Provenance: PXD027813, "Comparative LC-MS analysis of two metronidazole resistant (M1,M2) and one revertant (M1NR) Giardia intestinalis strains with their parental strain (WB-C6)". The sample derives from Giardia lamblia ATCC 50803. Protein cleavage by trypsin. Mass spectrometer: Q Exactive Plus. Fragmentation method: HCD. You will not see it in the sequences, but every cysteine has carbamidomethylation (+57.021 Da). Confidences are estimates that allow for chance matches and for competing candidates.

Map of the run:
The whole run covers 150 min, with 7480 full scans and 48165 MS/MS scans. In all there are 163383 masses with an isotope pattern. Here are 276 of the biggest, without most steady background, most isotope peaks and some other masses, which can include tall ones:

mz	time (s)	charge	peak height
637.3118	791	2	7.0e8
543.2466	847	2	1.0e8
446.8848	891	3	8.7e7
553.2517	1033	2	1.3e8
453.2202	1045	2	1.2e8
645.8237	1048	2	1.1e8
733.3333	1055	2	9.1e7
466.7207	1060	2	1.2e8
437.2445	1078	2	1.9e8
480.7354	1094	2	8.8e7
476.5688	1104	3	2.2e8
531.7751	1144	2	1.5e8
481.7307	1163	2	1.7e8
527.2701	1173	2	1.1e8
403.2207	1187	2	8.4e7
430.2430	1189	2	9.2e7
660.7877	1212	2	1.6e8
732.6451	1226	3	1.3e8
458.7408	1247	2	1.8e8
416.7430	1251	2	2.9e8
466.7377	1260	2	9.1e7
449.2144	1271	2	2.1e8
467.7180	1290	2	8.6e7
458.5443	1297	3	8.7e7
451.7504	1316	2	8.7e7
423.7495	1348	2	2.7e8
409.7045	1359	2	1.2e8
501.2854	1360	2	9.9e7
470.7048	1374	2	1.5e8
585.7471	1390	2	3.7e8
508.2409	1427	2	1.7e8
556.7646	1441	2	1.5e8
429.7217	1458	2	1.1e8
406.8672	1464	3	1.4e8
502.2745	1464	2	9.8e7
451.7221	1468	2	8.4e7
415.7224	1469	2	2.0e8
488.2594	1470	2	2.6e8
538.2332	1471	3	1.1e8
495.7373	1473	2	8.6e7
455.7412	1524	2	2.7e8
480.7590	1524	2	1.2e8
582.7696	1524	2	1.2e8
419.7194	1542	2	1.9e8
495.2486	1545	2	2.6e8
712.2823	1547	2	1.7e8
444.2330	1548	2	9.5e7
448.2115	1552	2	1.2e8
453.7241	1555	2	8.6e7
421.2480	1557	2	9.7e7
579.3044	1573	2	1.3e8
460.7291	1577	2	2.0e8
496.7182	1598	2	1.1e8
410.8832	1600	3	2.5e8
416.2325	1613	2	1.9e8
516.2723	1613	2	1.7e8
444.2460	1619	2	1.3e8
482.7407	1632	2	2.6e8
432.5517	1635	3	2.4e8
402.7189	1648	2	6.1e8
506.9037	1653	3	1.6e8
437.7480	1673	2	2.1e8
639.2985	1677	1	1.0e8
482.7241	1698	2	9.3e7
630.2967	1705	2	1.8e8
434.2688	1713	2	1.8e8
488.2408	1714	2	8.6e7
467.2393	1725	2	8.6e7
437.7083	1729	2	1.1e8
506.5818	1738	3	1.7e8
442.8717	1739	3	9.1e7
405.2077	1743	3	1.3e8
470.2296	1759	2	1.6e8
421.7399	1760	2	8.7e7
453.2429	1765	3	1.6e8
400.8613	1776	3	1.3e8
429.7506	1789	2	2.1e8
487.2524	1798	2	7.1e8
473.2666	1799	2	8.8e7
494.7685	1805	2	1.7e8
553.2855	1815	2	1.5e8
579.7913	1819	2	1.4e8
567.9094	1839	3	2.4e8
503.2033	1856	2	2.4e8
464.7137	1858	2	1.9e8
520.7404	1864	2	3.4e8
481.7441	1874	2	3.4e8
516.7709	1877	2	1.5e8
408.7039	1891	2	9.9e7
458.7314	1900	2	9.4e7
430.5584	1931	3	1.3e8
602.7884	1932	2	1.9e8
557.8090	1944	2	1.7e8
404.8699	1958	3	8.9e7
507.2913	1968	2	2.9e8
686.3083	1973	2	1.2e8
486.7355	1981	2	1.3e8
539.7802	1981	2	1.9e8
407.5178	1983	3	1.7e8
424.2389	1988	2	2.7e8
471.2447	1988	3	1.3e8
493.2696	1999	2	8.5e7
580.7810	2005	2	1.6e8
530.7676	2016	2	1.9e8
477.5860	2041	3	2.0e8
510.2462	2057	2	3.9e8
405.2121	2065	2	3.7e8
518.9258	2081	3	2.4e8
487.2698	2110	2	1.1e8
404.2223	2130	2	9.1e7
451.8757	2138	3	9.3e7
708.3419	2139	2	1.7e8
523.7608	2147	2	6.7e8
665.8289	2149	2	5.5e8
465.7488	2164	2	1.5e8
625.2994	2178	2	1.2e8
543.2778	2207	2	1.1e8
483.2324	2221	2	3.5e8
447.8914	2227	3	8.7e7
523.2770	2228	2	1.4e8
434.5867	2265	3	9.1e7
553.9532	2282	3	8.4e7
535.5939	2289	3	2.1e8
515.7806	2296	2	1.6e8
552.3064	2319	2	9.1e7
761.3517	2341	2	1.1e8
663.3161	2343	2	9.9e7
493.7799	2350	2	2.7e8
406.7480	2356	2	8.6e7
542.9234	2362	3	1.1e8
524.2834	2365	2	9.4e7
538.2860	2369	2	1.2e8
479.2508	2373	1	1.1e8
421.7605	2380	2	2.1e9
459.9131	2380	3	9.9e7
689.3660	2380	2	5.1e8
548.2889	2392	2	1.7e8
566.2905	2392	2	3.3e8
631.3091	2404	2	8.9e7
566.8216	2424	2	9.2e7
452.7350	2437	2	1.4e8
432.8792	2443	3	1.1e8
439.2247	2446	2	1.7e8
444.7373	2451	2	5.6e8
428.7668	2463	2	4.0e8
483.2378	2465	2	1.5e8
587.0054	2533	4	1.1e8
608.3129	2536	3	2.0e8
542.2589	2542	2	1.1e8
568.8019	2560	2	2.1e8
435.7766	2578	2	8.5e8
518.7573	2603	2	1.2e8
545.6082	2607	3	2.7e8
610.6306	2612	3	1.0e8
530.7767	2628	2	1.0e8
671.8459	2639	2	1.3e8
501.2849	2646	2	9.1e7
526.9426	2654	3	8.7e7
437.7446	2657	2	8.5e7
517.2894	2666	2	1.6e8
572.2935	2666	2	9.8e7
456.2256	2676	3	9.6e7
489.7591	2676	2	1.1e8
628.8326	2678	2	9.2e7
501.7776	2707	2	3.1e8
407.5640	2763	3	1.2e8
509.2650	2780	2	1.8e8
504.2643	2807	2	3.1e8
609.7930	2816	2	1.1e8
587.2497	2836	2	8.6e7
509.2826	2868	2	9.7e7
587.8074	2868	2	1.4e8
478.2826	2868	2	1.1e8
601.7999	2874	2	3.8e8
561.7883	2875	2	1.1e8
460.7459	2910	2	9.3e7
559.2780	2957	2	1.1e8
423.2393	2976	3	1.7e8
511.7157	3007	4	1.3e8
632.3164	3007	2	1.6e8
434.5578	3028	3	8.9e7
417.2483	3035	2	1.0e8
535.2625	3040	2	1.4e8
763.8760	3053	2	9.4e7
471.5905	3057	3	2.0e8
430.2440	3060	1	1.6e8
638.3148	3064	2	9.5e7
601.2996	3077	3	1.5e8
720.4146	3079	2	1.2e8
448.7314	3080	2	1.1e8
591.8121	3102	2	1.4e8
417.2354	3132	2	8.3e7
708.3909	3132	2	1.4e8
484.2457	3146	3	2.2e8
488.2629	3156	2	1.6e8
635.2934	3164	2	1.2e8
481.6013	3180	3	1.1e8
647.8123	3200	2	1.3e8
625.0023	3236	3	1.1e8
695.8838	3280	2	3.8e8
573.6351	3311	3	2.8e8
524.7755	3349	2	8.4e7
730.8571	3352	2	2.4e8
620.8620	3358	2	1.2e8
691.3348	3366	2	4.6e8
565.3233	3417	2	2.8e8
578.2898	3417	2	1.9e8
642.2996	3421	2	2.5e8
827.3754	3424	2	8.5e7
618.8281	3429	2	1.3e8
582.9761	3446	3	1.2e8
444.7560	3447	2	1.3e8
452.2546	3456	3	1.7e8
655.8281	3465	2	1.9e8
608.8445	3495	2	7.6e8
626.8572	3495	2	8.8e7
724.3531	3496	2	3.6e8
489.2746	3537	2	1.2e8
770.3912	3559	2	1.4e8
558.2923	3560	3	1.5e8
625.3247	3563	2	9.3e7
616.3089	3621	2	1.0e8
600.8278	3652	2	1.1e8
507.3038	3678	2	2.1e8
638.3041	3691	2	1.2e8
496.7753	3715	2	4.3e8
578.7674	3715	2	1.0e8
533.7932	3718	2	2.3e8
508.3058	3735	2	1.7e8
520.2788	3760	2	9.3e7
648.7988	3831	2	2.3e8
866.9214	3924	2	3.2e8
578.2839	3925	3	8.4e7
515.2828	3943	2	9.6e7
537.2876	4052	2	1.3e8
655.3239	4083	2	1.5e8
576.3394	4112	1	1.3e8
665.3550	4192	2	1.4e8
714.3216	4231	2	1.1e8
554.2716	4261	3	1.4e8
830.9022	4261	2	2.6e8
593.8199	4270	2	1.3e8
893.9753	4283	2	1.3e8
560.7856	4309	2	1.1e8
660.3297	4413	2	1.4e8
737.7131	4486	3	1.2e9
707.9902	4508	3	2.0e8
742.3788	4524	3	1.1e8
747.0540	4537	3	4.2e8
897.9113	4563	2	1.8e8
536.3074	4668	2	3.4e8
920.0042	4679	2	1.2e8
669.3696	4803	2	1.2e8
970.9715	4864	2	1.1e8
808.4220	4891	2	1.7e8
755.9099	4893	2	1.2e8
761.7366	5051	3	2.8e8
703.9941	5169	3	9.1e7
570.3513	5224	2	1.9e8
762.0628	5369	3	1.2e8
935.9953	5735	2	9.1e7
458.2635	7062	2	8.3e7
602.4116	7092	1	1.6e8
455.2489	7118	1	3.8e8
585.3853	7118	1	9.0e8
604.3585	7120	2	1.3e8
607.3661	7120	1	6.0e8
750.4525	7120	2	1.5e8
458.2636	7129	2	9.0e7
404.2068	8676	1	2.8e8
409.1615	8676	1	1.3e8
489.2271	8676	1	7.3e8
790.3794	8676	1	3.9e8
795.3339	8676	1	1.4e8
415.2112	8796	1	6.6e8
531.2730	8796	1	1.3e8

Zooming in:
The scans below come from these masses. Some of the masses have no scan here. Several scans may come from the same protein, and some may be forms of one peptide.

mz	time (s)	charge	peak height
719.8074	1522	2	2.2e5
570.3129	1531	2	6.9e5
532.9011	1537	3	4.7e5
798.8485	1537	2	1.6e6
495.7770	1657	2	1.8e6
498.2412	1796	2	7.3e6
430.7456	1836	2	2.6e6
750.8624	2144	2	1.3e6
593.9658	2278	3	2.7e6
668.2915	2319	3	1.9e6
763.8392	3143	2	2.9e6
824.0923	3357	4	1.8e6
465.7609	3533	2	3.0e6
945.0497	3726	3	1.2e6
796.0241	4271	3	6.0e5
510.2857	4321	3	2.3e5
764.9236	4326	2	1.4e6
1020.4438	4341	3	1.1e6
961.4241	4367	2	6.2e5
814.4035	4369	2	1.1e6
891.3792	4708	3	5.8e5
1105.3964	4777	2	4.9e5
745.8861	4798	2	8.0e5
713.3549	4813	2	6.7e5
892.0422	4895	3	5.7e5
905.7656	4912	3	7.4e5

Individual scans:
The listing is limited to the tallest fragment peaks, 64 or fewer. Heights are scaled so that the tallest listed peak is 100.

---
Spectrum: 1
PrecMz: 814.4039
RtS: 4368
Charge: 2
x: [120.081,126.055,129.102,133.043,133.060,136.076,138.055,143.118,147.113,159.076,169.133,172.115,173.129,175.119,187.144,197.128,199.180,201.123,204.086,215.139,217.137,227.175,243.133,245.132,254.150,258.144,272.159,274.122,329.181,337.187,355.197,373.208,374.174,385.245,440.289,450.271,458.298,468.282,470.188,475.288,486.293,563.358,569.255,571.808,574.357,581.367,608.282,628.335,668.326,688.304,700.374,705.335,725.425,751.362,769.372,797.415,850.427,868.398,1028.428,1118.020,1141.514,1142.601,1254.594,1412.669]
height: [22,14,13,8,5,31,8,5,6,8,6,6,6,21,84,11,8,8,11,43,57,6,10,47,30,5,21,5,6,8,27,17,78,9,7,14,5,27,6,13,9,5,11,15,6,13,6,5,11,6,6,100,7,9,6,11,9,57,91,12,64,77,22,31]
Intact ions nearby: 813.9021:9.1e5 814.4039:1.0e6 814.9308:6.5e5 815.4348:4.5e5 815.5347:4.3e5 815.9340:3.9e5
Putative IDs:
- TIGTLLCYPSSCVR with an M+1 precursor (0.99)
From: Tenascin-like protein (GL50803_0014573, A8BMN6)
Peak identities: 705.335 (y6), 1028.428 (y8), 187.144 (a2), 1141.514 (y9), 868.398 (y7), 215.139 (b2), 1412.669 (y12), 136.076 (imm. Y), 254.150 (b3-H2O), 355.197 (b4-H2O), 468.282 (b5-H2O), 1254.594 (y10), 272.159 (b3), 175.119 (y1), 373.208 (b4), 581.367 (b6-H2O), 197.128 (b2-H2O), 486.293 (b5), 385.245 (int IGTL), 199.180 (int LL-CO), 159.076 (int GT), 133.043 (imm. C(cam)), 608.282 (y5), 227.175 (int LL), 688.304 (y6-NH3), 274.122 (int LC), 458.298 (a5)

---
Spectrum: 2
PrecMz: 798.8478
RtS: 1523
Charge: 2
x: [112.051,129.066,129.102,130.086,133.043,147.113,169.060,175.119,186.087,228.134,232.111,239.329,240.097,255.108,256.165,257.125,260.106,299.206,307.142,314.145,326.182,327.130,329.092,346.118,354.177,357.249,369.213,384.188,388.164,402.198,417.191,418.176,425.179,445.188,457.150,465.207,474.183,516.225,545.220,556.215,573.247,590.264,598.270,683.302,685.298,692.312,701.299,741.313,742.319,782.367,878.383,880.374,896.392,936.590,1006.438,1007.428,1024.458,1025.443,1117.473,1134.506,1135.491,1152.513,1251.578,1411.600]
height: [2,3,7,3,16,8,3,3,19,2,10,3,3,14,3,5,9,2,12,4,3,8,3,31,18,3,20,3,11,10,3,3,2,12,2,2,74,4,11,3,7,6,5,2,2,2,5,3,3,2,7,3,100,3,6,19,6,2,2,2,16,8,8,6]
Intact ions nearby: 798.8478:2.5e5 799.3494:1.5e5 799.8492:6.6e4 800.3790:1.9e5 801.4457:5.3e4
Putative IDs:
- GQCVQQPGGSYQCK (0.99)
From: Tenascin-like protein (GL50803_0014573, A8BMN6)
Peak identities: 896.392 (y8), 346.118 (b3), 1007.428 (y9-NH3), 186.087 (b2), 354.177 (int QQP), 1135.491 (y10-NH3), 133.043 (imm. C(cam)), 445.188 (b4), 307.142 (y2), 388.164 (int QCV), 232.111 (int CV-CO), 260.106 (int CV), 1152.513 (y10), 1251.578 (y11), 147.113 (y1), 573.247 (b5), 129.102 (y1-H2O), 878.383 (y8-H2O), 1024.458 (y9), 1006.438 (y9-H2O), 1411.600 (y12), 701.299 (b6), 257.125 (int QQ), 598.270 (y4), 516.225 (int QCVQ), 742.319 (y6), 169.060 (b2-NH3), 417.191 (y3-H2O), 418.176 (y3-NH3), 329.092 (b3-NH3), 556.215 (b5-NH3), 130.086 (y1-NH3), 685.298 (y5), 228.134 (int VQ), 1134.506 (y10-H2O), 683.302 (b6-H2O)

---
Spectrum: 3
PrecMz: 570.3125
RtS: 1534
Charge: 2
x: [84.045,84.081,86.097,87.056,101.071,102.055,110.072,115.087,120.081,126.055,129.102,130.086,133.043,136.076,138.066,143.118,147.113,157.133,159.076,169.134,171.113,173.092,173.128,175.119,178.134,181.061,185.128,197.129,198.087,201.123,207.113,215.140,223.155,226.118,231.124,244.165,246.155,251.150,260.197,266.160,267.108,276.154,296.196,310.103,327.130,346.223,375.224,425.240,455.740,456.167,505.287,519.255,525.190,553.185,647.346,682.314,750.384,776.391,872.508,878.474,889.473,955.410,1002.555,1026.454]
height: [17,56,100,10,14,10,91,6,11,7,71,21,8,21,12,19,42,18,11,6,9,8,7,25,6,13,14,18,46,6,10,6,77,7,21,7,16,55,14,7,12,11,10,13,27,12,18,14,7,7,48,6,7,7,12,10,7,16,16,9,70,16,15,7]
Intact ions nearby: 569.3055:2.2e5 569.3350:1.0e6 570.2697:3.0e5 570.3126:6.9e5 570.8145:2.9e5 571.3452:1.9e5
Putative IDs:
- HILETSVNAR (0.99)
From: Uncharacterized protein (GL50803_0017571, A8BU68)
Peak identities: 86.097 (imm. L/I), 110.072 (imm. H), 223.155 (a2), 889.473 (y8), 251.150 (b2), 175.119 (y1), 84.045 (imm. E-H2O), 246.155 (y2), 776.391 (y7), 1002.555 (y9), 346.223 (b3-H2O), 647.346 (y6), 102.055 (imm. E), 87.056 (imm. N)

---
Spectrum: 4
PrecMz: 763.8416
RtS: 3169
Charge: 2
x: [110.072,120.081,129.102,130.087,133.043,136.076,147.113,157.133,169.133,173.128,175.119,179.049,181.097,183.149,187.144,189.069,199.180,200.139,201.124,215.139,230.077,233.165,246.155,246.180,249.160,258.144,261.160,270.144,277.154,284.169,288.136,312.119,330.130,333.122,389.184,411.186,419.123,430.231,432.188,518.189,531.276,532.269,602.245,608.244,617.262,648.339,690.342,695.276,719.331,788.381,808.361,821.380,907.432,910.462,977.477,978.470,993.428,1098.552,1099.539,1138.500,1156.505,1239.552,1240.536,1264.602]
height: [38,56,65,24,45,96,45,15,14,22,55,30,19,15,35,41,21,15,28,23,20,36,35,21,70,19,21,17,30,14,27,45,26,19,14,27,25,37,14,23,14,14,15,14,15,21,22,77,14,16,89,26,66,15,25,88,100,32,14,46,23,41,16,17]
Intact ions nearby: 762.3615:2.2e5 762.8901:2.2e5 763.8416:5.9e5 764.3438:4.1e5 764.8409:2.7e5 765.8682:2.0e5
Putative IDs:
- MGVTCAVISCSDAR (0.99)
From: Nucleolar protein NOP2 (GL50803_0016948, A8B636)
Peak identities: 808.361 (y7), 978.470 (y9), 695.276 (y6), 907.432 (y8), 175.119 (y1), 1138.500 (y10), 133.043 (imm. C(cam)), 189.069 (b2), 1239.552 (y11), 246.155 (y2), 288.136 (b3), 258.144 (int GVT), 333.122 (int TCA), 602.245 (b6-H2O), 389.184 (b4), 432.188 (int VTCA), 719.331 (b7), 608.244 (y5)

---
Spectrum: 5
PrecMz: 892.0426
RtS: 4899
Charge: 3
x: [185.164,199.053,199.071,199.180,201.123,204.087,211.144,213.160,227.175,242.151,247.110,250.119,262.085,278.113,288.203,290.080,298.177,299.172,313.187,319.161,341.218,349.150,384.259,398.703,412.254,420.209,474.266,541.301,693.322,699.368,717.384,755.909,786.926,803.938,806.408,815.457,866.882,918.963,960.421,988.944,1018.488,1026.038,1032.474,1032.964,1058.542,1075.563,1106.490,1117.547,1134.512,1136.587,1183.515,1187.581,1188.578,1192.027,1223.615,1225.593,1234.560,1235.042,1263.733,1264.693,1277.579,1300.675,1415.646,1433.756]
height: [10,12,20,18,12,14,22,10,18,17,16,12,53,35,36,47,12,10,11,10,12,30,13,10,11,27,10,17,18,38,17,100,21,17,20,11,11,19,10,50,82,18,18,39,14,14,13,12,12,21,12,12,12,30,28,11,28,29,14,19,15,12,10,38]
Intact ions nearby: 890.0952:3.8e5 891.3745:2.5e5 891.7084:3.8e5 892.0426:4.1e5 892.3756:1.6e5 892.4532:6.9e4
Putative IDs:
- CEN(+0.98)GFSPFGSSSHCVPDICITGDK with an M+2 precursor (0.90)
From: Tenascin-like protein (GL50803_0014573, A8BMN6)
Peak identities: 1018.488 (y9), 262.085 (a2), 988.944 (y18^2+), 290.080 (b2), 1192.027 (y22^2+), 420.209 (y4), 806.408 (y7), 693.322 (y6), 1277.579 (y11), 1183.515 (y22-NH3^2+), 1134.512 (y21^2+), 1117.547 (y10), 866.882 (y16^2+), 319.161 (y3)

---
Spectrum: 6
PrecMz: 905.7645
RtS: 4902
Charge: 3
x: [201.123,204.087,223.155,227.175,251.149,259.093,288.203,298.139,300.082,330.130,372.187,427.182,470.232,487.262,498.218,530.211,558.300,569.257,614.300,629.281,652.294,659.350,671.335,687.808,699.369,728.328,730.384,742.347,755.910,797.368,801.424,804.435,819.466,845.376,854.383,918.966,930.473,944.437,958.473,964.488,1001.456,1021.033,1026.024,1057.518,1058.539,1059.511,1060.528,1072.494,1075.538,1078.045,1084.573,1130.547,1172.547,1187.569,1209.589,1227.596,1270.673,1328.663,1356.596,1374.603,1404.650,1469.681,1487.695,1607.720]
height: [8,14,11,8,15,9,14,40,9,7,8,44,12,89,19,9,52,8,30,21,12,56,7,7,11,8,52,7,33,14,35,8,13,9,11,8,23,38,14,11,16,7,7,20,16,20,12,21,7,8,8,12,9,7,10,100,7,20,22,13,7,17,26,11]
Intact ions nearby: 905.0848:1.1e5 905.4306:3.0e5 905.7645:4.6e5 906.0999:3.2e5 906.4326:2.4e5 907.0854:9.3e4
Putative IDs:
- VPDTSEPAFIDDSLPAEEAATAPNTR with an M+1 precursor (0.98)
From: Uncharacterized protein (GL50803_0017571, A8BU68)
Peak identities: 1227.596 (y12), 487.262 (y4), 659.350 (y6), 558.300 (y5), 730.384 (y7), 427.182 (int PAEE), 298.139 (int EPA), 944.437 (b9), 801.424 (y8), 614.300 (y12^2+), 1487.695 (b14), 930.473 (y9), 1356.596 (b13-H2O), 629.281 (b6), 1057.518 (b10), 1059.511 (y10), 498.218 (int PAEEA), 1469.681 (b14-H2O), 797.368 (b8), 1374.603 (b13), 470.232 (y4-NH3), 1130.547 (y11), 1209.589 (y12-H2O), 530.211 (int PDTSE), 1172.547 (b11), 259.093 (int EE), 569.257 (int PAEEAA), 201.123 (int SL), 330.130 (int AEE)

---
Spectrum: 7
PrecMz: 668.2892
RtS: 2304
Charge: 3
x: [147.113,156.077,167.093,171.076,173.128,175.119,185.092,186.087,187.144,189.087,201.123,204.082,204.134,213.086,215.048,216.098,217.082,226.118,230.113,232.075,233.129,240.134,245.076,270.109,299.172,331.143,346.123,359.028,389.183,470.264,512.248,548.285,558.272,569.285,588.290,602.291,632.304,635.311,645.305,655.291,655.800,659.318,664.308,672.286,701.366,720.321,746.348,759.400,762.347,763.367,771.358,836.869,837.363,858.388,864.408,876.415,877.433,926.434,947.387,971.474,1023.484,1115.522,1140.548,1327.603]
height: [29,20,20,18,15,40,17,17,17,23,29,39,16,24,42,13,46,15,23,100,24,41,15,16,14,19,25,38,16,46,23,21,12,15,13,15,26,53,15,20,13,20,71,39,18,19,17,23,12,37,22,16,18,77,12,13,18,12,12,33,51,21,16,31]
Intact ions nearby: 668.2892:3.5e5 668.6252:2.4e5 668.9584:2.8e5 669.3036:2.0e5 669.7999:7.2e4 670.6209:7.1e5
Putative IDs:
- ACVTDEPDGSISVCNGHGK (0.99)
From: Tenascin-like protein (GL50803_0014573, A8BMN6)
Peak identities: 232.075 (b2), 858.388 (y8), 664.308 (y13^2+), 204.082 (a2), 672.286 (y6), 971.474 (y9), 1327.603 (y13), 147.113 (y1), 346.123 (int TDE), 771.358 (y7), 1115.522 (y11), 720.321 (y14-NH3^2+), 331.143 (b3), 837.363 (y16^2+ iso1), 204.134 (y2), 270.109 (int PDG), 836.869 (y16^2+), 655.800 (y13-NH3^2+), 558.272 (y11^2+)

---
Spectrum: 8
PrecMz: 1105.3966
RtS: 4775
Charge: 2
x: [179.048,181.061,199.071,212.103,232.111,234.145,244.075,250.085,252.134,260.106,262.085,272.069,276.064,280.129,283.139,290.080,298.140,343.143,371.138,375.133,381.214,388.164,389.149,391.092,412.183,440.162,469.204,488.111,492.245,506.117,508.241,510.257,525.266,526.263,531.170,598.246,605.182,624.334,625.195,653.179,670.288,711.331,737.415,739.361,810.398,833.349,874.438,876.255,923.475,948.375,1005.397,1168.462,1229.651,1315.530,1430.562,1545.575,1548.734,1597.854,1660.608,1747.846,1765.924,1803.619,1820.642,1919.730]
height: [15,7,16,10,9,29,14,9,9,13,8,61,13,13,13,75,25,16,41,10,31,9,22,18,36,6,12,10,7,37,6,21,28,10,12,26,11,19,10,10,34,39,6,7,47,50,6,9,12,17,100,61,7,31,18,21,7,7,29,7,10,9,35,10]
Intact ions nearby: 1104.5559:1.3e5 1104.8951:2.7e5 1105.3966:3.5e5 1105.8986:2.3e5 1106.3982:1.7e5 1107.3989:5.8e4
Putative IDs:
- ECVCDDDFYGDYCEFSK with an M+1 precursor (0.99)
From: Tenascin-like protein (GL50803_0014573, A8BMN6)
Peak identities: 1005.397 (y8), 290.080 (b2), 1168.462 (y9), 272.069 (b2-H2O), 833.349 (y6), 371.138 (b3-H2O), 506.117 (int CDDD), 1820.642 (y14), 670.288 (y5), 381.214 (y3), 1315.530 (y10), 234.145 (y2), 1660.608 (y13), 389.149 (b3), 510.257 (y4), 1545.575 (y12), 1430.562 (y11), 391.092 (int CDD), 948.375 (y7), 260.106 (int CV), 276.064 (int CD), 531.170 (b4-H2O), 375.133 (int VCD), 1803.619 (y14-NH3), 232.111 (int CV-CO), 876.255 (b7-H2O), 262.085 (a2), 492.245 (y4-H2O)

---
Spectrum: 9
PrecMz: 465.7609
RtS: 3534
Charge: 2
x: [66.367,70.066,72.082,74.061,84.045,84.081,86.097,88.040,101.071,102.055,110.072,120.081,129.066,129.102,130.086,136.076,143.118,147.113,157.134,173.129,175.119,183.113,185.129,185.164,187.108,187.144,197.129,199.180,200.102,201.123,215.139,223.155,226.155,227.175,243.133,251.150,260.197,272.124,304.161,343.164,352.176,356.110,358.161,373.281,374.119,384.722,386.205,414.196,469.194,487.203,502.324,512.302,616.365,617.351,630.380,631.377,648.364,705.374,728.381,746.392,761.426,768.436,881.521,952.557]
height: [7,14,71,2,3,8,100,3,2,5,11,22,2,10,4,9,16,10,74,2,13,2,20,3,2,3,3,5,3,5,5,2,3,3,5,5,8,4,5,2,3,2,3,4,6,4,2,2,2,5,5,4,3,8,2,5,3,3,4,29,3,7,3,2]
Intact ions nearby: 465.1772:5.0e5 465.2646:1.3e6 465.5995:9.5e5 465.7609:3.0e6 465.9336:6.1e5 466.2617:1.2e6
Putative IDs:
- ALEDELLK (0.99)
From: Uncharacterized protein (GL50803_0017571, A8BU68)
Peak identities: 86.097 (imm. L/I), 157.134 (a2), 746.392 (y6), 185.129 (b2), 147.113 (y1), 129.102 (y1-H2O), 260.197 (y2), 617.351 (y5), 84.081 (imm. K-NH3), 374.119 (int EDE), 243.133 (int LE), 199.180 (int LL-CO), 502.324 (y4), 487.203 (int LEDE), 215.139 (int LE-CO), 102.055 (imm. E), 728.381 (y6-H2O), 130.086 (y1-NH3), 373.281 (y3), 358.161 (int LED), 84.045 (imm. E-H2O), 88.040 (imm. D), 227.175 (int LL), 356.110 (int EDE-H2O)

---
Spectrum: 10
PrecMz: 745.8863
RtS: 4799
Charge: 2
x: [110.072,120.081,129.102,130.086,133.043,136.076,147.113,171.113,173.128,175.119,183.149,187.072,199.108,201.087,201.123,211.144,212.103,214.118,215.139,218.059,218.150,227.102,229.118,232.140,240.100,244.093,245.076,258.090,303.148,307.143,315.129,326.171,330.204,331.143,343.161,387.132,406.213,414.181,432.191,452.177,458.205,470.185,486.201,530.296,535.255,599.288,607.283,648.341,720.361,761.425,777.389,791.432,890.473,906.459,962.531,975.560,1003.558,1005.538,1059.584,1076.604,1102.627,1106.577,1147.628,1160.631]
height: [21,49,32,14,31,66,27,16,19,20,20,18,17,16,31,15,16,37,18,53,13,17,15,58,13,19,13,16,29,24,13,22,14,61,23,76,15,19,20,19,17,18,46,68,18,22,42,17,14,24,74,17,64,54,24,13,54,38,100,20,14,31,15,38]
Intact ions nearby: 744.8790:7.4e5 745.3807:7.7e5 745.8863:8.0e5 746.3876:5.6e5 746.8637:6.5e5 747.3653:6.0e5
Putative IDs:
- CGITPPDILYVSR (0.90)
From: Uncharacterized protein (GL50803_0017571, A8BU68)
Peak identities: 1059.584 (y9), 530.296 (y9^2+), 136.076 (imm. Y), 331.143 (b3), 218.059 (b2), 1160.631 (y10), 133.043 (a1), 303.148 (a3), 962.531 (y8), 326.171 (int PDI), 432.191 (b4), 175.119 (y1), 414.181 (b4-H2O)

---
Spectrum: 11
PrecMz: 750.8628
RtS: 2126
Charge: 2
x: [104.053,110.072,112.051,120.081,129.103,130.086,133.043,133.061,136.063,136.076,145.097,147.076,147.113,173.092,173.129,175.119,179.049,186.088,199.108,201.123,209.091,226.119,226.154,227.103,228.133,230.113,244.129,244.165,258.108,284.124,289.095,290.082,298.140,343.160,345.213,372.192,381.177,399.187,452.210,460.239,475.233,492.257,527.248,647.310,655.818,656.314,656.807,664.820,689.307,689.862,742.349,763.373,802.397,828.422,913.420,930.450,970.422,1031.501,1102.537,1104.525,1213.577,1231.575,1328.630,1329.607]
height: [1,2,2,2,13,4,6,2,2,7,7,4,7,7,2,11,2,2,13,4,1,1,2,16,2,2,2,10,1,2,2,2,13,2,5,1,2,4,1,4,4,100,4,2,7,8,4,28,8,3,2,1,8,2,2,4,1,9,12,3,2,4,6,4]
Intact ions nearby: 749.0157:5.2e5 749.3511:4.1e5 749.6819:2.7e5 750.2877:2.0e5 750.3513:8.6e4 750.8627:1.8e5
Putative IDs:
- ATPEATQINDDTPK (0.99)
From: Uncharacterized protein (GL50803_0017571, A8BU68)
Peak identities: 664.820 (y12^2+), 298.140 (int PEA), 129.103 (y1-H2O), 1102.537 (y10), 244.165 (y2), 1031.501 (y9), 656.314 (y12-NH3^2+), 802.397 (y7), 689.307 (y6), 145.097 (a2), 147.113 (y1), 173.092 (b2), 655.818 (y12-H2O^2+), 1328.630 (y12), 345.213 (y3), 930.450 (y8), 130.086 (y1-NH3), 527.248 (int PEATQ), 460.239 (y4), 1231.575 (y11), 399.187 (b4), 226.154 (y2-H2O), 343.160 (int IND), 742.349 (precursor-NH3^2+), 913.420 (y8-NH3), 1213.577 (y11-H2O), 381.177 (b4-H2O), 452.210 (b5-H2O)

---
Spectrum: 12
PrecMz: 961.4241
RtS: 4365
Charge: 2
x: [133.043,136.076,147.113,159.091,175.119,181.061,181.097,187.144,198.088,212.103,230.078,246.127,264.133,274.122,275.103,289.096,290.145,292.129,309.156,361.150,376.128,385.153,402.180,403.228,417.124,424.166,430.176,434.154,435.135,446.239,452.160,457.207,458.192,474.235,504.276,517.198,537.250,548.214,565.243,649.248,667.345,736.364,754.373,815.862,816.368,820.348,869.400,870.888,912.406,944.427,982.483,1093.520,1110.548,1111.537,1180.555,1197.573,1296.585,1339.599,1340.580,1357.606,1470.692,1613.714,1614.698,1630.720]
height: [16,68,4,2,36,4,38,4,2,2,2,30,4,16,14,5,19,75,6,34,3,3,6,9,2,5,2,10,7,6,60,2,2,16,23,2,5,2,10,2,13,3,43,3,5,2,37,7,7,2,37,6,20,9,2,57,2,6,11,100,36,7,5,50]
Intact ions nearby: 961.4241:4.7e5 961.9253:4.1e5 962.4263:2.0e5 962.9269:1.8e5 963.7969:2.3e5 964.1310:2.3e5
Putative IDs:
- YQCICSQLDSYTIDR (0.99)
From: Tenascin-like protein (GL50803_0014573, A8BMN6)
Peak identities: 1357.606 (y11), 292.129 (b2), 136.076 (imm. Y), 452.160 (b3), 1197.573 (y10), 1630.720 (y13), 754.373 (y6), 982.483 (y8), 869.400 (y7), 1470.692 (y12), 175.119 (y1), 504.276 (y4), 1110.548 (y9), 290.145 (y2), 274.122 (b2-H2O), 133.043 (imm. C(cam)), 275.103 (b2-NH3), 667.345 (y5), 1340.580 (y11-NH3), 434.154 (b3-H2O), 565.243 (b4), 403.228 (y3), 870.888 (y14-H2O^2+), 435.135 (b3-NH3), 1093.520 (y9-NH3), 1339.599 (y11-H2O), 402.180 (int QCI), 289.096 (int QC), 424.166 (a3), 816.368 (y13^2+ iso1), 1614.698 (b13-H2O), 537.250 (a4), 264.133 (a2), 376.128 (int CSQ), 736.364 (y6-H2O), 815.862 (y13^2+), 548.214 (b4-NH3), 1180.555 (y10-NH3)

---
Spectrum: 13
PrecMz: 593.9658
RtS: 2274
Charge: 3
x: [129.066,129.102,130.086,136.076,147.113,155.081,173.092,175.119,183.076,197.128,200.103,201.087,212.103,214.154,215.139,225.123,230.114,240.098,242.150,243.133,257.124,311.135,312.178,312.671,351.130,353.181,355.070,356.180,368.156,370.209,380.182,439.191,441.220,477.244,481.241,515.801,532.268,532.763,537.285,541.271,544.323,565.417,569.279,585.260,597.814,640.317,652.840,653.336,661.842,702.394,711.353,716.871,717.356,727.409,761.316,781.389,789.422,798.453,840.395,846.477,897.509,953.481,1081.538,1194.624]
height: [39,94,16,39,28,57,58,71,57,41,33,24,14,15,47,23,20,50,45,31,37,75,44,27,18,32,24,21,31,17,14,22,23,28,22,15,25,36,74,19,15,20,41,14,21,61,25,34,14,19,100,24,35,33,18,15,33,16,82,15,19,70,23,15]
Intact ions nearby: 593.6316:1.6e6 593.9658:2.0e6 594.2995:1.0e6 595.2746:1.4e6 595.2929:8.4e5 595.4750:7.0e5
Putative IDs:
- EAQQQLQLEAAQEHR with an M+1 precursor (0.99)
From: Uncharacterized protein (GL50803_0017571, A8BU68)
Peak identities: 711.353 (y6), 840.395 (y7), 311.135 (b3-H2O), 175.119 (y1), 953.481 (y8), 640.317 (y5), 173.092 (a2), 183.076 (b2-H2O), 215.139 (int LE-CO), 242.150 (int QL), 312.178 (y2), 569.279 (y4), 257.124 (int QQ), 532.763 (y9-NH3^2+), 717.356 (y12-NH3^2+), 653.336 (y11-NH3^2+), 200.103 (int AQ), 243.133 (int LE), 477.244 (y8^2+), 532.268 (y9-H2O^2+), 652.840 (y11-H2O^2+), 201.087 (b2), 716.871 (y12-H2O^2+), 1081.538 (y9), 225.123 (int LE-H2O), 441.220 (y3), 439.191 (b4-H2O), 356.180 (y6^2+), 597.814 (y10^2+), 541.271 (y9^2+), 370.209 (int QQL), 1194.624 (y10), 781.389 (y13-NH3^2+), 214.154 (int QL-CO), 661.842 (y11^2+), 585.260 (b5)

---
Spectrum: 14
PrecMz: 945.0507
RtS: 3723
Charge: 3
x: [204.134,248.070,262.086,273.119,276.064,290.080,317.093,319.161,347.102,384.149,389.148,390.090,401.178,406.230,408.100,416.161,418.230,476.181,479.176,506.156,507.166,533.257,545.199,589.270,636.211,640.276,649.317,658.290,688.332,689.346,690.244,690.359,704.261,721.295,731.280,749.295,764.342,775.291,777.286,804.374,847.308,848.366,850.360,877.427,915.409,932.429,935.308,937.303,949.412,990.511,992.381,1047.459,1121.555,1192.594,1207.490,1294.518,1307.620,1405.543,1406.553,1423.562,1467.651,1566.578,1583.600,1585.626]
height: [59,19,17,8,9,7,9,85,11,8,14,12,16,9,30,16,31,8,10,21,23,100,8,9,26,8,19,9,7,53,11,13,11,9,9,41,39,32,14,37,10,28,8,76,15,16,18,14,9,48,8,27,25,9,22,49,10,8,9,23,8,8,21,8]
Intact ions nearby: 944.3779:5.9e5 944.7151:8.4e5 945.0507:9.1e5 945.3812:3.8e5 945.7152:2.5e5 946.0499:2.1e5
Putative IDs:
- CSCVELVTGNQCESCDQDGVDVDGK with an M+2 precursor (0.99)
From: Tenascin-like protein (GL50803_0014573, A8BMN6)
Peak identities: 533.257 (y5), 319.161 (y3), 204.134 (y2), 689.346 (y7), 1294.518 (y12), 749.295 (b6), 804.374 (y8), 418.230 (y4), 408.100 (b3), 848.366 (b7), 1047.459 (y10), 636.211 (b5), 1423.562 (y13), 507.166 (b4), 1207.490 (y11), 1583.600 (y14), 248.070 (b2), 262.086 (int CE-CO), 932.429 (y9), 401.178 (int TGNQ), 915.409 (y9-NH3), 389.148 (int CVE), 390.090 (b3-H2O), 479.176 (a4), 949.412 (b8), 276.064 (int CD), 731.280 (b6-H2O), 1406.553 (y13-H2O iso1), 476.181 (int SCVE), 1405.543 (y13-H2O), 273.119 (int TGN), 1566.578 (y14-NH3), 992.381 (y18^2+), 290.080 (int CE)

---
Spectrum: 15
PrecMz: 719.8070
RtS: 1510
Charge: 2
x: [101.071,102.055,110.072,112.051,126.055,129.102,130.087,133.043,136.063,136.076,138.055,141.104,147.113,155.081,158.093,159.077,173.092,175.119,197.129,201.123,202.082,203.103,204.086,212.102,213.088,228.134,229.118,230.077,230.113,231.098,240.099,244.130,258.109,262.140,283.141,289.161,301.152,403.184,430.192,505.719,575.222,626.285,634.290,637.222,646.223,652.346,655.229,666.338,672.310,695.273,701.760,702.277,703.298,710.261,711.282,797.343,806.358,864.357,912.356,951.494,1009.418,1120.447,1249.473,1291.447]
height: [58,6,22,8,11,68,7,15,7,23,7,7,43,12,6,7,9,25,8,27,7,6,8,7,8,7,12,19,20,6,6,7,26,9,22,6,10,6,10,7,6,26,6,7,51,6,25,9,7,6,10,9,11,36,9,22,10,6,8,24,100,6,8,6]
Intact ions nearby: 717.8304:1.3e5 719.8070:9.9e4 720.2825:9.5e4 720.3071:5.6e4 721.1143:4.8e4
Putative IDs:
- ATQEPDYDTENR (0.99)
From: Uncharacterized protein (GL50803_0017571, A8BU68)
Peak identities: 1009.418 (y8), 101.071 (imm. Q), 175.119 (y1), 136.076 (imm. Y), 283.141 (b3-H2O), 797.343 (y6), 155.081 (b2-H2O), 430.192 (b4), 301.152 (b3), 711.282 (precursor-NH3^2+), 173.092 (b2), 912.356 (y7), 289.161 (y2), 1120.447 (y9-H2O), 158.093 (y1-NH3), 102.055 (imm. E), 634.290 (y5)

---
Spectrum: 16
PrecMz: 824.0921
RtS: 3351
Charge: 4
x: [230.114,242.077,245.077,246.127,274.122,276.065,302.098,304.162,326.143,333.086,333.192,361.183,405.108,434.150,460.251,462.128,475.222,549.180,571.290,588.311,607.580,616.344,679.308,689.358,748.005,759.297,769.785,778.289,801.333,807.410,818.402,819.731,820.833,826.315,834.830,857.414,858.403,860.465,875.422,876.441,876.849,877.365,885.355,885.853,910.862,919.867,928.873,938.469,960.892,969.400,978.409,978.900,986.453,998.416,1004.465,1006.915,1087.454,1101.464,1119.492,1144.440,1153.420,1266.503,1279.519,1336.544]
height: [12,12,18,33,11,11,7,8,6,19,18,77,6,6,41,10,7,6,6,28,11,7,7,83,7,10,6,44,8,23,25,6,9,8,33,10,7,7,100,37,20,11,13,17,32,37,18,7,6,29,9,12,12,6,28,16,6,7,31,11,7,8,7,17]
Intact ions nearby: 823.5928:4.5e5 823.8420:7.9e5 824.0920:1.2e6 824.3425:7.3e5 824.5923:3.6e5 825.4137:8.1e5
Putative IDs:
- CICDEGHSGHLCEITSVGCDEGETQVGER with an M+2 precursor (0.99)
From: Tenascin-like protein (GL50803_0014573, A8BMN6)
Peak identities: 875.422 (y8), 689.358 (y6), 361.183 (y3), 778.289 (b13^2+), 460.251 (y4), 919.867 (b16-H2O^2+), 246.127 (a2), 834.830 (b14^2+), 1119.492 (y10), 969.400 (b17-H2O^2+), 588.311 (y5), 1004.465 (y9), 818.402 (y7), 333.086 (int GCD), 928.873 (b16^2+), 245.077 (int DE), 1336.544 (y12), 885.853 (b15^2+ iso1), 1006.915 (b18^2+), 885.355 (b15^2+), 230.114 (int TQ), 986.453 (y9-H2O), 1144.440 (b20^2+), 274.122 (b2), 276.065 (int CD), 462.128 (int CDEG), 857.414 (y8-H2O), 978.409 (b17^2+), 304.162 (y2), 1266.503 (b11), 1279.519 (y11), 302.098 (int DEG), 858.403 (y8-NH3), 1153.420 (b10), 434.150 (b3), 405.108 (int CDE), 549.180 (b4)

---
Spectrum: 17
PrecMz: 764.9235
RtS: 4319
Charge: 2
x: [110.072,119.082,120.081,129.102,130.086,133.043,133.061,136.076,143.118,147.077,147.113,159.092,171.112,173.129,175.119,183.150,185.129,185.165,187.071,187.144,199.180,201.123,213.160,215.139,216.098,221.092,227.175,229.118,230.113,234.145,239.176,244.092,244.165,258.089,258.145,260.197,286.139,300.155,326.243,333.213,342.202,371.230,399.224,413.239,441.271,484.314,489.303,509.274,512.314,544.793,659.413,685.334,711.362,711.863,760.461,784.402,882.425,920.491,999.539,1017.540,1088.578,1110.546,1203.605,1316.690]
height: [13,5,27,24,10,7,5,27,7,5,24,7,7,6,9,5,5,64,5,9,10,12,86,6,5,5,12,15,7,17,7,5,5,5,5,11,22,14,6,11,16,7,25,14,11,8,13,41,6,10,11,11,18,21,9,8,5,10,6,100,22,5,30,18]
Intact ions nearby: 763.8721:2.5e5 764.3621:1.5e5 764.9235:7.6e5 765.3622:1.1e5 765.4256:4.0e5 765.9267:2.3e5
Putative IDs:
- VLLDAPCTGLGVVSK (0.99)
From: Nucleolar protein NOP2 (GL50803_0016948, A8B636)
Peak identities: 1017.540 (y10), 213.160 (b2), 185.165 (a2), 509.274 (y10^2+), 1203.605 (y12), 147.113 (y1), 129.102 (y1-H2O), 1088.578 (y11), 1316.690 (y13), 234.145 (y2), 342.202 (int LLD), 229.118 (int LD), 300.155 (int LDA), 413.239 (int LLDA), 489.303 (y5), 201.123 (int LD-CO), 227.175 (int LL), 333.213 (y3), 659.413 (y7), 441.271 (b4), 920.491 (y9), 130.086 (y1-NH3), 199.180 (int LL-CO), 544.793 (y11^2+), 760.461 (y8), 484.314 (a5), 133.043 (imm. C(cam)), 143.118 (int GL-CO), 171.112 (int GL), 326.243 (b3), 512.314 (b5), 999.539 (y10-H2O), 258.089 (int PC), 187.071 (int DA)

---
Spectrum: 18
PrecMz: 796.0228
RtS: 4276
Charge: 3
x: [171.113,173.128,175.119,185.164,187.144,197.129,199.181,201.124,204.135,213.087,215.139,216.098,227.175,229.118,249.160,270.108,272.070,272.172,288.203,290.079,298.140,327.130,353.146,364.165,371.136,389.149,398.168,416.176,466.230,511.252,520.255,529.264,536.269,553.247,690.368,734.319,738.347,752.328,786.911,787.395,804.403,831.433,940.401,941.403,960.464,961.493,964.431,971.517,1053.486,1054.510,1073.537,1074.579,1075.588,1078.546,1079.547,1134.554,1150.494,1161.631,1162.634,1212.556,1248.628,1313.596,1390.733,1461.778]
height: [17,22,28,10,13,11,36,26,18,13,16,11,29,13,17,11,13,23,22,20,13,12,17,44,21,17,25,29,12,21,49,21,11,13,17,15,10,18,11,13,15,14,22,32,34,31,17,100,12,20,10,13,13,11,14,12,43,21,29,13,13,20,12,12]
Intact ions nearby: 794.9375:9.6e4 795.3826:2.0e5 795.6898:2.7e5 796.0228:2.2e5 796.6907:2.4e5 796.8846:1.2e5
Putative IDs:
- ECVVTYPDGTIGECNGIGVCGK with an M+1 precursor (0.90)
From: Tenascin-like protein (GL50803_0014573, A8BMN6)
Peak identities: 520.255 (y5), 364.165 (y3), 1150.494 (y11), 371.136 (b3-H2O), 290.079 (b2), 752.328 (b6), 204.135 (y2), 690.368 (y7), 964.431 (y9), 389.149 (b3), 734.319 (b6-H2O), 804.403 (y8), 272.070 (b2-H2O), 270.108 (int PDG)

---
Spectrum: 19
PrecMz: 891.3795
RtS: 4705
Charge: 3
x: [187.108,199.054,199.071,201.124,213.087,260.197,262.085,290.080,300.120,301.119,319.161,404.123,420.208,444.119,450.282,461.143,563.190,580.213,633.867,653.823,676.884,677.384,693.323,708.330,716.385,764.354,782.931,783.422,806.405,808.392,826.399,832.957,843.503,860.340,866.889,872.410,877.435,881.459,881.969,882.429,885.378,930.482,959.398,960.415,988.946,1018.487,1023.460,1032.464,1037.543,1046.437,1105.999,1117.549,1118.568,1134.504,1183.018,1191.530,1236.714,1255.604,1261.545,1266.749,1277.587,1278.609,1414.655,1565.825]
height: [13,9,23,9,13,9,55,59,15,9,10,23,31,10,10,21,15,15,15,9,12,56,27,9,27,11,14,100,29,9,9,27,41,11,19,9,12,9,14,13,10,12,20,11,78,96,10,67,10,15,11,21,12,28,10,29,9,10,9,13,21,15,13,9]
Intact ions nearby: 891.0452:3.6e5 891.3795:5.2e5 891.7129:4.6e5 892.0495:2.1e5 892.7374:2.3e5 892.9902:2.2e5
Putative IDs:
- CENGFSPFGSSSHCVPDICITGDK with an M+1 precursor (0.99)
From: Tenascin-like protein (GL50803_0014573, A8BMN6)
Peak identities: 1018.487 (y9), 988.946 (y18^2+), 1032.464 (y19^2+), 290.080 (b2), 262.085 (a2), 420.208 (y4), 1191.530 (y22^2+), 806.405 (y7), 1134.504 (y21^2+), 693.323 (y6), 404.123 (b3), 461.143 (b4), 1277.587 (y11), 1117.549 (y10), 866.889 (y16^2+), 213.087 (int PD), 1414.655 (y12), 1105.999 (y20^2+), 1183.018 (y22-NH3^2+), 319.161 (y3), 1023.460 (y19-H2O^2+), 444.119 (b4-NH3), 885.378 (precursor-NH3^3+)

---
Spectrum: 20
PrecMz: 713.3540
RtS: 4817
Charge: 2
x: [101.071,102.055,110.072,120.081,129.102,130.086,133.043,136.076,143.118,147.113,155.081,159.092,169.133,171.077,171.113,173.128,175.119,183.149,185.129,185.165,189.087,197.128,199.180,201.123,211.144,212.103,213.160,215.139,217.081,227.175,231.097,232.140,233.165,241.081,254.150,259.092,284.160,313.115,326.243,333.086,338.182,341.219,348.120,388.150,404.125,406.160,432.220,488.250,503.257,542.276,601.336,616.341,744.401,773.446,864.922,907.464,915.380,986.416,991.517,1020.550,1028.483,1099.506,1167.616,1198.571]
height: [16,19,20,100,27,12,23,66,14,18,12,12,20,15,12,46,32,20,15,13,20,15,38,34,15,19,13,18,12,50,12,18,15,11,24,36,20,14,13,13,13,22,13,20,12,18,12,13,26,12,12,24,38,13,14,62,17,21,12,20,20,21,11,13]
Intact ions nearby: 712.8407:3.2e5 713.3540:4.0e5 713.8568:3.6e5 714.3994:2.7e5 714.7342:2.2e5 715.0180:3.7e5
Putative IDs:
- EEFLYQLAQER (0.99)
From: Uncharacterized protein (GL50803_0017571, A8BU68)
Peak identities: 120.081 (imm. F), 136.076 (imm. Y), 907.464 (y7), 744.401 (y6), 259.092 (b2), 175.119 (y1), 503.257 (y4), 616.341 (y5), 388.150 (b3-H2O), 1020.550 (y8), 102.055 (a1), 406.160 (b3), 101.071 (imm. Q), 231.097 (a2), 432.220 (y3), 241.081 (b2-H2O), 1167.616 (y9)

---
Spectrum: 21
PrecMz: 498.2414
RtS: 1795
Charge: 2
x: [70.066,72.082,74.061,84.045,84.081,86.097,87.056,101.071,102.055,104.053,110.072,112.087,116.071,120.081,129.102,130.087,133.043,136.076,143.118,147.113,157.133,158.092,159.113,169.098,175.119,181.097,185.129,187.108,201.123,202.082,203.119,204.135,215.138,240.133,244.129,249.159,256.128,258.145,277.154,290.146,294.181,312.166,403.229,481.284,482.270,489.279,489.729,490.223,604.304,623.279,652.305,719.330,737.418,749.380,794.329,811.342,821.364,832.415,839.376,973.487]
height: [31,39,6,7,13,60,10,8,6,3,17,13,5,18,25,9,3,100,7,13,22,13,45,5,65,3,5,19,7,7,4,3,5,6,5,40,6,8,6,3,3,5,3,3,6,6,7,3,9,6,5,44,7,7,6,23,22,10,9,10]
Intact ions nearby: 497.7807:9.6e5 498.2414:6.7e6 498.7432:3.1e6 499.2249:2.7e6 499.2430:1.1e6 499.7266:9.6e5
Putative IDs:
- YLDDQSVR (0.60)
- none of these (0.40)
From: Uncharacterized protein (GL50803_0017571, A8BU68), if the peptide is right
Peak identities: 136.076 (imm. Y), 175.119 (y1), 86.097 (imm. L/I), 159.113 (int SV-CO), 719.330 (y6), 249.159 (a2), 72.082 (imm. V), 821.364 (b7), 187.108 (int SV), 112.087 (imm. R-NH3), 158.092 (y1-NH3), 832.415 (y7), 604.304 (y5), 101.071 (imm. Q), 489.729 (precursor-NH3^2+), 84.045 (imm. Q-NH3), 489.279 (y4), 277.154 (b2), 169.098 (int SV-H2O)

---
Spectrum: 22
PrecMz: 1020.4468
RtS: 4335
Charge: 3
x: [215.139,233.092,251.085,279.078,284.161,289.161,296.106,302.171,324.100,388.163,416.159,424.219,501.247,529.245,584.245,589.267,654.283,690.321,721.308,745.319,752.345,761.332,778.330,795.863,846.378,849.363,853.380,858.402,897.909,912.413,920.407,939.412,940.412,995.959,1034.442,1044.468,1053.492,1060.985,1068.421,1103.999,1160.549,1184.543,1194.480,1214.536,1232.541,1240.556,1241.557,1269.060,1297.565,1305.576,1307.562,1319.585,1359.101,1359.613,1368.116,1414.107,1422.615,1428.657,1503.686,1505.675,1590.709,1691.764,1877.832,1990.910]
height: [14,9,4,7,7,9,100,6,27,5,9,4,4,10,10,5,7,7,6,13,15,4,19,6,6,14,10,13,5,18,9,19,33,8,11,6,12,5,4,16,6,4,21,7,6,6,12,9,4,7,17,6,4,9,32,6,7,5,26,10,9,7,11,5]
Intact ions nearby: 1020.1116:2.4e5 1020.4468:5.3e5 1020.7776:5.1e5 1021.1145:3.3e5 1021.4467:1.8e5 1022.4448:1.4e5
Putative IDs:
- CYPTGCISEIGETSPVLCNAAGHCNYK with an M+1 precursor (0.99)
From: Tenascin-like protein (GL50803_0014573, A8BMN6)
Peak identities: 296.106 (a2), 1368.116 (y25^2+), 324.100 (b2), 1503.686 (y13), 1194.480 (y10), 778.330 (y6), 939.412 (y17^2+), 912.413 (y25^3+), 1307.562 (y11), 1103.999 (y20^2+), 752.345 (y13^2+), 849.363 (y7), 1034.442 (y9), 1877.832 (y17), 584.245 (y4), 529.245 (int PTGCI), 416.159 (int PTGC), 1590.709 (y14), 920.407 (y8), 1269.060 (y23^2+), 1359.613 (y25-NH3^2+), 995.959 (y18^2+), 284.161 (int SPV), 1691.764 (y15), 654.283 (y11^2+), 1160.549 (y21^2+), 1319.585 (y24^2+), 795.863 (y14^2+), 846.378 (y15^2+), 721.308 (y5), 1240.556 (y22^2+), 1990.910 (y18), 388.163 (int LCN), 424.219 (y3), 1068.421 (b9), 1359.101 (y25-H2O^2+)

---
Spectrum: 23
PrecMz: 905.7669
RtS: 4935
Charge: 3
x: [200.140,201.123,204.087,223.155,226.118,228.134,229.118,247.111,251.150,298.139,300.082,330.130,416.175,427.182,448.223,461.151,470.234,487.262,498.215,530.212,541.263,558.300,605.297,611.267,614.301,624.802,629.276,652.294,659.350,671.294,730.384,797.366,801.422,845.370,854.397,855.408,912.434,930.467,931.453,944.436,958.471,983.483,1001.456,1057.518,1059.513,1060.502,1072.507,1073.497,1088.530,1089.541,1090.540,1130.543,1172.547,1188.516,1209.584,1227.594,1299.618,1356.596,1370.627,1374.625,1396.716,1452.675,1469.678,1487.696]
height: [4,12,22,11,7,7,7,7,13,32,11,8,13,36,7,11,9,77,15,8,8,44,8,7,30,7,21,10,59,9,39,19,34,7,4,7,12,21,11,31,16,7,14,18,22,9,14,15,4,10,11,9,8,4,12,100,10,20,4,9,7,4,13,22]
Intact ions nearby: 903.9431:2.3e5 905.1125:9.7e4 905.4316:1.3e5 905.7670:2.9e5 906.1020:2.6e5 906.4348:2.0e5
Putative IDs:
- VPDTSEPAFIDDSLPAEEAATAPNTR with an M+1 precursor (0.99)
From: Uncharacterized protein (GL50803_0017571, A8BU68)
Peak identities: 1227.594 (y12), 487.262 (y4), 659.350 (y6), 558.300 (y5), 730.384 (y7), 427.182 (int PAEE), 801.422 (y8), 298.139 (int EPA), 944.436 (b9), 614.301 (y12^2+), 1487.696 (b14), 1059.513 (y10), 629.276 (b6), 930.467 (y9), 1356.596 (b13-H2O), 797.366 (b8), 1057.518 (b10), 1469.678 (b14-H2O), 201.123 (int SL), 1209.584 (y12-H2O), 1130.543 (y11), 470.234 (y4-NH3), 605.297 (y12-H2O^2+), 330.130 (int AEE), 1172.547 (b11), 530.212 (int PDTSE), 611.267 (b6-H2O), 229.118 (int ID)

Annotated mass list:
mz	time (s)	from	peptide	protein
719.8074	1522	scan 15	ATQEPDYDTENR	Uncharacterized protein (A8BU68)
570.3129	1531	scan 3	HILETSVNAR	Uncharacterized protein (A8BU68)
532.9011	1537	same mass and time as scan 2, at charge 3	GQCVQQPGGSYQCK	Tenascin-like protein (A8BMN6)
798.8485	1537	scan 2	GQCVQQPGGSYQCK	Tenascin-like protein (A8BMN6)
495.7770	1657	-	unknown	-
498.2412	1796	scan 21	YLDDQSVR (uncertain)	Uncharacterized protein (A8BU68), if the peptide is right
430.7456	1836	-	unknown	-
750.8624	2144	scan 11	ATPEATQINDDTPK	Uncharacterized protein (A8BU68)
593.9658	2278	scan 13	EAQQQLQLEAAQEHR with an M+1 precursor	Uncharacterized protein (A8BU68)
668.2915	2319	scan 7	ACVTDEPDGSISVCNGHGK	Tenascin-like protein (A8BMN6)
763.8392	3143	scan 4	MGVTCAVISCSDAR	Nucleolar protein NOP2 (A8B636)
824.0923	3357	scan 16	CICDEGHSGHLCEITSVGCDEGETQVGER with an M+2 precursor	Tenascin-like protein (A8BMN6)
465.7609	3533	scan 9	ALEDELLK	Uncharacterized protein (A8BU68)
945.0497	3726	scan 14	CSCVELVTGNQCESCDQDGVDVDGK with an M+2 precursor	Tenascin-like protein (A8BMN6)
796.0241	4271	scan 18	ECVVTYPDGTIGECNGIGVCGK with an M+1 precursor	Tenascin-like protein (A8BMN6)
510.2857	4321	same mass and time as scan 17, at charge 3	VLLDAPCTGLGVVSK	Nucleolar protein NOP2 (A8B636)
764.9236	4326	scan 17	VLLDAPCTGLGVVSK	Nucleolar protein NOP2 (A8B636)
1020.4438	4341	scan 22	CYPTGCISEIGETSPVLCNAAGHCNYK with an M+1 precursor	Tenascin-like protein (A8BMN6)
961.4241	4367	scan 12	YQCICSQLDSYTIDR	Tenascin-like protein (A8BMN6)
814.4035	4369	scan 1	TIGTLLCYPSSCVR with an M+1 precursor	Tenascin-like protein (A8BMN6)
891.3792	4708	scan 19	CENGFSPFGSSSHCVPDICITGDK with an M+1 precursor	Tenascin-like protein (A8BMN6)
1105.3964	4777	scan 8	ECVCDDDFYGDYCEFSK with an M+1 precursor	Tenascin-like protein (A8BMN6)
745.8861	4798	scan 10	CGITPPDILYVSR	Uncharacterized protein (A8BU68)
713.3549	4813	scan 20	EEFLYQLAQER	Uncharacterized protein (A8BU68)
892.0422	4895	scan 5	CEN(+0.98)GFSPFGSSSHCVPDICITGDK with an M+2 precursor	Tenascin-like protein (A8BMN6)
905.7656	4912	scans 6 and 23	VPDTSEPAFIDDSLPAEEAATAPNTR with an M+1 precursor	Uncharacterized protein (A8BU68)

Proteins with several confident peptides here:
- Scans 1, 2, 5, 7, 8, 12, 14, 16, 18, 19 and 22: 10 peptides of Tenascin-like protein (GL50803_0014573, A8BMN6). These scans cover residues 80-117, 136-160, 165-186, 191-205, 234-289, 322-340, 359-372 and 387-403 of its 499 residues.
- Scans 3, 6, 9, 10, 11, 13, 15, 20 and 23: 8 peptides of Uncharacterized protein (GL50803_0017571, A8BU68). These scans cover residues 29-41, 149-163, 246-256, 387-396, 399-406, 796-807, 869-882 and 979-1004 of its 1026 residues. Scan 21 may belong here too.
- Scans 4 and 17: 2 peptides of Nucleolar protein NOP2 (GL50803_0016948, A8B636). These scans cover residues 346-359 and 371-385 of its 502 residues.